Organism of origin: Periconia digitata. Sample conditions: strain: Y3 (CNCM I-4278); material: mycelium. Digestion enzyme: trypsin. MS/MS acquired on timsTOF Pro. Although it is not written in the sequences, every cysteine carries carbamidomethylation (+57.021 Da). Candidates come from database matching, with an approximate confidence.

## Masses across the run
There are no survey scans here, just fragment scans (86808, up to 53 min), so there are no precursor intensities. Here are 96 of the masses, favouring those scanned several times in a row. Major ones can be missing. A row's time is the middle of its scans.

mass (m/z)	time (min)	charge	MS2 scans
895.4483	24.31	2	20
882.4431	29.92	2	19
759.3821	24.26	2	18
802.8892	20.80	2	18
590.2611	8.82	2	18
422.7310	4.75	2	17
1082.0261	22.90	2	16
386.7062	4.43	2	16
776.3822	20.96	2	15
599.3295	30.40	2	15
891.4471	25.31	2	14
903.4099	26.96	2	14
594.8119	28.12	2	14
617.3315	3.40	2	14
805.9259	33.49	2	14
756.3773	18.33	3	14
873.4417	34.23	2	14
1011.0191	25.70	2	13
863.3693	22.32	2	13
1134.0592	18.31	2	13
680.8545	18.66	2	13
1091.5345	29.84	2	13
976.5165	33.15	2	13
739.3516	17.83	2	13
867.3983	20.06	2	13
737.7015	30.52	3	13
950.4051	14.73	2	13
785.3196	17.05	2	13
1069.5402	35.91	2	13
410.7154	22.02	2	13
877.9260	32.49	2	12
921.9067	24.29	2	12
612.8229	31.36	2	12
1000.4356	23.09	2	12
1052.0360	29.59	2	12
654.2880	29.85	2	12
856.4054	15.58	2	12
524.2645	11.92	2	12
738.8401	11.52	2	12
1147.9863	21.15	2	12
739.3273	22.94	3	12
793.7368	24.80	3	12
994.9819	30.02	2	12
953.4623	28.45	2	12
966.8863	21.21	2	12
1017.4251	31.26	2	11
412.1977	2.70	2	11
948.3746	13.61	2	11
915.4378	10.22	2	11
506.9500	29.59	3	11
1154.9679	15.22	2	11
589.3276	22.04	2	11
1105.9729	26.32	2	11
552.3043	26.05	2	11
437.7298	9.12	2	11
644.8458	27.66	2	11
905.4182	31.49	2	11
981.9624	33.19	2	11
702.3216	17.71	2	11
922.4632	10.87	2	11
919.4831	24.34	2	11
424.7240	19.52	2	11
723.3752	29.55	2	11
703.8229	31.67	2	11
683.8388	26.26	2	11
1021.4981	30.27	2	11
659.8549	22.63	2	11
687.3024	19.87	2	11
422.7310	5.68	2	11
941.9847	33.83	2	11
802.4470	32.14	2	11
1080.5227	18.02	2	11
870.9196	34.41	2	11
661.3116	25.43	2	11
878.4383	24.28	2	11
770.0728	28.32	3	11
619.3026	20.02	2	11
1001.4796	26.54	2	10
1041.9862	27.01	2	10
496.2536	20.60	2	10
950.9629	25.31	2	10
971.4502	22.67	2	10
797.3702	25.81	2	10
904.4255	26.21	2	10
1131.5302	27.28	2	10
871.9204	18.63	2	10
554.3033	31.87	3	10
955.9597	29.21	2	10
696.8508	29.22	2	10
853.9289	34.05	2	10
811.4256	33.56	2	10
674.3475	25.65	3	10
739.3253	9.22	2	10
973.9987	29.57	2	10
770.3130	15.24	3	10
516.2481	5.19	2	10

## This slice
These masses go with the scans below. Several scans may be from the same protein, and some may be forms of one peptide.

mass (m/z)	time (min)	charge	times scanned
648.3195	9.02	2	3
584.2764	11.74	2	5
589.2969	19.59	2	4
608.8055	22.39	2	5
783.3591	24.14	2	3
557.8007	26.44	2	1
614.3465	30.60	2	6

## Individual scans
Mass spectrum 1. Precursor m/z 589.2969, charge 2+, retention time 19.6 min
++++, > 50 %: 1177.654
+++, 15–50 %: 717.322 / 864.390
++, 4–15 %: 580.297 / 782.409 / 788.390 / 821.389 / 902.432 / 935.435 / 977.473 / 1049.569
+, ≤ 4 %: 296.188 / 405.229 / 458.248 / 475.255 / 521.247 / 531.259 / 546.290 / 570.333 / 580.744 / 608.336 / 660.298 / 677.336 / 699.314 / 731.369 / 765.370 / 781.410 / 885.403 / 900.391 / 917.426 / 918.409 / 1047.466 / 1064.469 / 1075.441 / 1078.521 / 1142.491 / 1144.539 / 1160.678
Best candidate: VTLFGENQNR
Probability correct: 99%
From: Vacuolar ATP synthase subunit E (PDIGIT_LOCUS1509, A0A9W4XH92)
Fragment annotation: 531.259 y4; 580.297 precursor-H2O++; 660.298 y5; 699.314 y6-H2O; 717.322 y6; 864.390 y7; 977.473 y8; 1078.521 y9

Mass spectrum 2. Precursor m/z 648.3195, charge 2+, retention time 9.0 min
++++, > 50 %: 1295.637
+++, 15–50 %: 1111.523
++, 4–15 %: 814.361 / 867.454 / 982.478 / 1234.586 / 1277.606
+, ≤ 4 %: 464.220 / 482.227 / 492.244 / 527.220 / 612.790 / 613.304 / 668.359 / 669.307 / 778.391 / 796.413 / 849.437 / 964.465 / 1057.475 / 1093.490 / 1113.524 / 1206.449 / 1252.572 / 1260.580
Best candidate: AIEDAQTEYKK
Probability correct: 99%
From: Vacuolar ATP synthase subunit E (PDIGIT_LOCUS1509, A0A9W4XH92)
Fragment annotation: 482.227 b5-H2O; 668.359 y5; 796.413 y6; 849.437 y7-H2O; 867.454 y7; 964.465 y8-H2O; 982.478 y8; 1111.523 y9; 1295.637 precursor

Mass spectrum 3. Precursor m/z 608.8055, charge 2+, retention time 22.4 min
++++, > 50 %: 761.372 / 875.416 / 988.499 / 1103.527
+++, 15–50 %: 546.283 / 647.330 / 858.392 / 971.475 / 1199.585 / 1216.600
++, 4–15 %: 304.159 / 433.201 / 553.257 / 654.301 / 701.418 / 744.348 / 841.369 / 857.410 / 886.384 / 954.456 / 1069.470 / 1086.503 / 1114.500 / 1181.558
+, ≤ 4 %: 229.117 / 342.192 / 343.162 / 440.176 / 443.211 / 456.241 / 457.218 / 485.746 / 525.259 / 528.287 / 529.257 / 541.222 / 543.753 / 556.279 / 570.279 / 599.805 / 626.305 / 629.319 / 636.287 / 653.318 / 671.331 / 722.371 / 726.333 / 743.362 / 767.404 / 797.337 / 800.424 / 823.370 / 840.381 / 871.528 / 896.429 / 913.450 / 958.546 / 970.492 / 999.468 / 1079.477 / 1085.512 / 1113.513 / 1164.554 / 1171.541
Best candidate: IDINNTLEER
Probability correct: 99%
From: Vacuolar ATP synthase subunit E (PDIGIT_LOCUS1509, A0A9W4XH92)
Fragment annotation: 229.117 b2; 304.159 y2; 433.201 y3; 456.241 b4; 485.746 y8-H2O++; 529.257 y4-NH3; 543.753 y9-NH3++; 546.283 y4; 553.257 b5-NH3; 570.279 b5; 599.805 precursor-H2O++; 629.319 y5-H2O; 647.330 y5; 653.318 b6-H2O; 654.301 b6-NH3; 671.331 b6; 743.362 y6-H2O; 744.348 y6-NH3; 761.372 y6; 857.410 y7-H2O; 858.392 y7-NH3; 875.416 y7; 896.429 b8-NH3; 913.450 b8; 970.492 y8-H2O; 971.475 y8-NH3; 988.499 y8; 1085.512 y9-H2O; 1086.503 y9-NH3; 1103.527 y9; 1216.600 precursor

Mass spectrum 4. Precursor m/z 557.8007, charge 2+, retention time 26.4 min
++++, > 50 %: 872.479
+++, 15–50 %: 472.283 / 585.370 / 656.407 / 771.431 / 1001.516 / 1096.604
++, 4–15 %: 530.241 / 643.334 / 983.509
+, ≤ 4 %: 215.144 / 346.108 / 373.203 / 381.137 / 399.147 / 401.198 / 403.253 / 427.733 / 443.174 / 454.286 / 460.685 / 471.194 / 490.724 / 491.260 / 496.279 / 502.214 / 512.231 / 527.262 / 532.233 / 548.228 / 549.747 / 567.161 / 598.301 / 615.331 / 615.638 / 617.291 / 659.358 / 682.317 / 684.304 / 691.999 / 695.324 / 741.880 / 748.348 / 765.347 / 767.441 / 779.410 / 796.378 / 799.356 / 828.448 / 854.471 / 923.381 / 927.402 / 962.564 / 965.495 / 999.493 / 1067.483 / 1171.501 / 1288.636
Best candidate: LETDALPSIR
Probability correct: 99%
From: Vacuolar ATP synthase subunit E (PDIGIT_LOCUS1509, A0A9W4XH92)
Fragment annotation: 401.198 int TDAL; 427.733 y8-H2O++; 472.283 y4; 512.231 b5-H2O; 530.241 b5; 585.370 y5; 615.331 a6; 643.334 b6; 656.407 y6; 771.431 y7; 854.471 y8-H2O; 872.479 y8; 983.509 y9-H2O; 1001.516 y9

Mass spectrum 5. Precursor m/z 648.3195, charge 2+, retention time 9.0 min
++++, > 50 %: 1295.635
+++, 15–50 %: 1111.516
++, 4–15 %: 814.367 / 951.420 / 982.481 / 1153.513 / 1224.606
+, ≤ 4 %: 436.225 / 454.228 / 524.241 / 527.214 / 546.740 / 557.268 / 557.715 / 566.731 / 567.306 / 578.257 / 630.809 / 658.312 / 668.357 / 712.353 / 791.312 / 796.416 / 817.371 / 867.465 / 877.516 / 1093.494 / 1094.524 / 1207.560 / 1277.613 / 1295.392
The same precursor as scan 2 and at about the same time. The peaks in common include scan 2's y5, y6, y8 and y9.
Best candidate: AIEDAQTEYKK
Probability correct: 99%
From: Vacuolar ATP synthase subunit E (PDIGIT_LOCUS1509, A0A9W4XH92)
Fragment annotation: 567.306 y4; 668.357 y5; 796.416 y6; 982.481 y8; 1111.516 y9; 1224.606 y10; 1295.635 precursor

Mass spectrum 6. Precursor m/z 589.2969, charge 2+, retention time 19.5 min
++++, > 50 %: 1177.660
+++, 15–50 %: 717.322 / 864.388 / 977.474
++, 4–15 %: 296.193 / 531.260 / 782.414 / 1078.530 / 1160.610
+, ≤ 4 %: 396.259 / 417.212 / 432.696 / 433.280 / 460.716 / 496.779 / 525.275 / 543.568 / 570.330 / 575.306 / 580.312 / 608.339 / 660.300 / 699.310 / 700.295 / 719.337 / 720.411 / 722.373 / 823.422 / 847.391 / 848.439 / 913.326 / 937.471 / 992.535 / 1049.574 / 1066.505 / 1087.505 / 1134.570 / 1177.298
The same precursor as scan 1 and at about the same time. The peaks in common include scan 1's y4, y5, y6, y7, y8 and y9.
Best candidate: VTLFGENQNR
Probability correct: 99%
From: Vacuolar ATP synthase subunit E (PDIGIT_LOCUS1509, A0A9W4XH92)
Fragment annotation: 296.193 b3-H2O; 432.696 y7++; 531.260 y4; 660.300 y5; 699.310 y6-H2O; 700.295 y6-NH3; 717.322 y6; 864.388 y7; 977.474 y8; 1078.530 y9

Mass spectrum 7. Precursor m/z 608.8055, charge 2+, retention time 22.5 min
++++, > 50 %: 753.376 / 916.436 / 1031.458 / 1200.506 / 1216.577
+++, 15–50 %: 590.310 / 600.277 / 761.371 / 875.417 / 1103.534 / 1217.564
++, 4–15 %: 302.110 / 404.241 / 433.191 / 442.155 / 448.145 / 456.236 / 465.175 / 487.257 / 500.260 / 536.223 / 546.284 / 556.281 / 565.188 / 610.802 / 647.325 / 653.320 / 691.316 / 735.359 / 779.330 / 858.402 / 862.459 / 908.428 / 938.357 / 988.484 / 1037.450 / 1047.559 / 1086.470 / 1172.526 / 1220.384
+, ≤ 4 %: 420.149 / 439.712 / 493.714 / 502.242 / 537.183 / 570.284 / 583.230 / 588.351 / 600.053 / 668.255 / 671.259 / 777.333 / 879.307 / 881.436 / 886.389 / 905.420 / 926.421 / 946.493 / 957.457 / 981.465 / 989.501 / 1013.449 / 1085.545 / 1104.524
Same precursor as scan 3 and at about the same time. The peaks in common include that scan's b4, b5, y4, y5, y6, y7, y8 and y9.
Best candidate: IDINNTLEER
Probability correct: 90%
From: Vacuolar ATP synthase subunit E (PDIGIT_LOCUS1509, A0A9W4XH92)
Fragment annotation: 456.236 b4; 546.284 y4; 570.284 b5; 647.325 y5; 653.320 b6-H2O; 761.371 y6; 858.402 y7-NH3; 875.417 y7; 988.484 y8; 1103.534 y9

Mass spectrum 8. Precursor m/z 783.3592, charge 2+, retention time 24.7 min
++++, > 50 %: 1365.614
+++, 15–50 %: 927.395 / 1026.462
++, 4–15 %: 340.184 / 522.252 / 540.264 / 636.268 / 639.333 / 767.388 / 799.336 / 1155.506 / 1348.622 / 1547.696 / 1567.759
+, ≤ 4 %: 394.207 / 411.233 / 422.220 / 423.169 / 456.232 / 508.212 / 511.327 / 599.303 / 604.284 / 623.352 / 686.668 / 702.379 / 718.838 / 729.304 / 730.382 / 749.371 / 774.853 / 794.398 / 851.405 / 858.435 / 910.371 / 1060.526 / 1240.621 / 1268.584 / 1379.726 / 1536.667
Best candidate: EAPLEVQYQSDMR
Probability correct: 99%
From: Uncharacterized protein (PDIGIT_LOCUS10956, A0A9W4UN05)
Fragment annotation: 340.184 int PLE; 508.212 y4; 522.252 b5-H2O; 540.264 b5; 636.268 y5; 639.333 b6; 718.838 y12++; 749.371 b7-H2O; 767.388 b7; 774.853 precursor-NH3++; 799.336 y6; 910.371 y7-NH3; 927.395 y7; 1026.462 y8; 1155.506 y9; 1268.584 y10; 1348.622 y11-NH3

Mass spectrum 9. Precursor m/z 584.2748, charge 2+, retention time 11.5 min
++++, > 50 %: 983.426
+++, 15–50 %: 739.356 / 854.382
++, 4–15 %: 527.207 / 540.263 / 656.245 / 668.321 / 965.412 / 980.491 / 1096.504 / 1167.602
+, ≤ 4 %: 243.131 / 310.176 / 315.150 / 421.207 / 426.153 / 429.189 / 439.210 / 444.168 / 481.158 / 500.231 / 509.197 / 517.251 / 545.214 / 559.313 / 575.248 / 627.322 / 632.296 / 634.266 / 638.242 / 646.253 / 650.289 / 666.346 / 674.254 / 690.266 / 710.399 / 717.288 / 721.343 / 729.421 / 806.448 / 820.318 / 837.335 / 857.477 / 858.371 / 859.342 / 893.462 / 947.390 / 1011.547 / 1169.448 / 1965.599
Compared with scan 2, this peptide measures about 128.09 Da lighter. Moved by the same mass: that scan's y5 to 540.263 (y4 here), y6 to 668.321 (y5 here), y7 to 739.356 (y6 here), y8 to 854.382 (y7 here), y9 to 983.426 (y8 here).
Best candidate: AIEDAQTEYK
Probability correct: 99%
From: Vacuolar ATP synthase subunit E (PDIGIT_LOCUS1509, A0A9W4XH92)
Fragment annotation: 243.131 int IE; 310.176 y2; 421.207 y3-H2O; 429.189 b4; 439.210 y3; 444.168 int EDAQ; 500.231 b5; 540.263 y4; 668.321 y5; 721.343 y6-H2O; 739.356 y6; 854.382 y7; 858.371 b8; 965.412 y8-H2O; 983.426 y8; 1096.504 y9

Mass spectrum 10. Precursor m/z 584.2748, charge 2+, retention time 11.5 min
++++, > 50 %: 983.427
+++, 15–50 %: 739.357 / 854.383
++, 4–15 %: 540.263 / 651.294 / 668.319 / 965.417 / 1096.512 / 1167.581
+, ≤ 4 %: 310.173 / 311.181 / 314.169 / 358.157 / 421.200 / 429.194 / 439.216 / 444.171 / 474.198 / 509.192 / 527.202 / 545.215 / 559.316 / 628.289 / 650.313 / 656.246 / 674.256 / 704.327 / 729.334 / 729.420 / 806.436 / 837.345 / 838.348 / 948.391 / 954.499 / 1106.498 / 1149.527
Same precursor as scan 9 and at about the same time. The peaks in common include that scan's y2, y3, y4, y5, y6, y7, y8 and y9.
Best candidate: AIEDAQTEYK
Probability correct: 99%
From: Vacuolar ATP synthase subunit E (PDIGIT_LOCUS1509, A0A9W4XH92)
Fragment annotation: 310.173 y2; 314.169 b3; 358.157 int IED; 429.194 b4; 439.216 y3; 444.171 int EDAQ; 540.263 y4; 628.289 b6; 650.313 y5-H2O; 651.294 y5-NH3; 668.319 y5; 729.334 b7; 739.357 y6; 854.383 y7; 965.417 y8-H2O; 983.427 y8; 1096.512 y9

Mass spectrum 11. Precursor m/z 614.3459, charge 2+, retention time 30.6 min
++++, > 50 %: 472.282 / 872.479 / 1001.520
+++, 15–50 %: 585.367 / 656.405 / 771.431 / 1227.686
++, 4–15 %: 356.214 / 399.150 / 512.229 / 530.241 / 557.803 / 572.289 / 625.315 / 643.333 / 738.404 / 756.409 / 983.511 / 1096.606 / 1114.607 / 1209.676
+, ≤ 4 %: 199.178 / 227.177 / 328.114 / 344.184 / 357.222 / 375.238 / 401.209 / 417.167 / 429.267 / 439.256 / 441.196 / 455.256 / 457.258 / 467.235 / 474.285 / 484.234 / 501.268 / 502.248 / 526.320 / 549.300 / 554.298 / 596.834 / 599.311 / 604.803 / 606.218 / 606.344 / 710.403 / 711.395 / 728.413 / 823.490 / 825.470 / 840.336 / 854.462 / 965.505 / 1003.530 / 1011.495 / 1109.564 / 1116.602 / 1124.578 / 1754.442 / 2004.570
Against scan 4, this peptide measures about 113.09 Da heavier. The peaks in common include that scan's y4, y5, y6, y7, y8 and y9. Moved by the same mass: scan 4's b5 to 643.333 (b6 here), b6 to 756.409 (b7 here).
Best candidate: LLETDALPSIR
Probability correct: 99%
From: Vacuolar ATP synthase subunit E (PDIGIT_LOCUS1509, A0A9W4XH92)
Fragment annotation: 199.178 a2; 227.177 b2; 356.214 b3; 357.222 y3-H2O; 375.238 y3; 429.267 a4; 439.256 b4-H2O; 455.256 y4-NH3; 457.258 b4; 472.282 y4; 501.268 y9++; 549.300 y10-NH3++; 557.803 y10++; 572.289 b5; 585.367 y5; 625.315 b6-H2O; 643.333 b6; 656.405 y6; 728.413 a7; 738.404 b7-H2O; 756.409 b7; 771.431 y7; 854.462 y8-H2O; 872.479 y8; 983.511 y9-H2O; 1001.520 y9; 1096.606 y10-H2O; 1114.607 y10; 1227.686 precursor

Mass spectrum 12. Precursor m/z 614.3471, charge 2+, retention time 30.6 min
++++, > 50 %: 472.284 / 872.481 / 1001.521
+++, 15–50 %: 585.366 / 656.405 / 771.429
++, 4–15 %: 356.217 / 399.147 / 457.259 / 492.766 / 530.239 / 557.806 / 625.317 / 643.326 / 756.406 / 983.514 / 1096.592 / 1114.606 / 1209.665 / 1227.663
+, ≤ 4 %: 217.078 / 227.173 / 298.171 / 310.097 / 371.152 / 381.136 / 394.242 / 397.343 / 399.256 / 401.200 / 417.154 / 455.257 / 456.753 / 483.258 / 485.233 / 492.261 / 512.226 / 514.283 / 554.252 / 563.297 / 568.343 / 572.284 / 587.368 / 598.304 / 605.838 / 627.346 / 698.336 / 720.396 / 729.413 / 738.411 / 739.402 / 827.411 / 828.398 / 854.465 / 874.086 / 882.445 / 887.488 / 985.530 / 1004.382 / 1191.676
The same precursor as scan 11 and at about the same time. Shared peaks include that scan's y4, y5, y6, y7, y8, y9, y10 and y10++.
Best candidate: LLETDALPSIR
Probability correct: 99%
From: Vacuolar ATP synthase subunit E (PDIGIT_LOCUS1509, A0A9W4XH92)
Fragment annotation: 227.173 b2; 356.217 b3; 401.200 int TDAL; 455.257 y4-NH3; 457.259 b4; 472.284 y4; 492.261 y9-H2O++; 557.806 y10++; 568.343 y5-NH3; 572.284 b5; 585.366 y5; 605.838 precursor-NH3++; 625.317 b6-H2O; 643.326 b6; 656.405 y6; 738.411 b7-H2O; 756.406 b7; 771.429 y7; 854.465 y8-H2O; 872.481 y8; 983.514 y9-H2O; 1001.521 y9; 1096.592 y10-H2O; 1114.606 y10

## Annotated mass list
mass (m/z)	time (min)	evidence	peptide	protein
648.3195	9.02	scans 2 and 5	AIEDAQTEYKK	Vacuolar ATP synthase subunit E (A0A9W4XH92)
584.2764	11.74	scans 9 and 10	AIEDAQTEYK	Vacuolar ATP synthase subunit E (A0A9W4XH92)
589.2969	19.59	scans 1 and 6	VTLFGENQNR	Vacuolar ATP synthase subunit E (A0A9W4XH92)
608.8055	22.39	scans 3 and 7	IDINNTLEER	Vacuolar ATP synthase subunit E (A0A9W4XH92)
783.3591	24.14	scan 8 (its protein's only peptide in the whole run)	EAPLEVQYQSDMR	Uncharacterized protein (A0A9W4UN05) (rests on one peptide)
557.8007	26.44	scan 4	LETDALPSIR	Vacuolar ATP synthase subunit E (A0A9W4XH92)
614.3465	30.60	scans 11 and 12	LLETDALPSIR	Vacuolar ATP synthase subunit E (A0A9W4XH92)

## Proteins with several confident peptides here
- Scans 1, 2, 3, 4, 5, 6, 7, 9, 10, 11 and 12: 6 peptides of Vacuolar ATP synthase subunit E (PDIGIT_LOCUS1509, A0A9W4XH92). These scans cover residues 151-161, 194-203 and 206-226 of its 230 residues.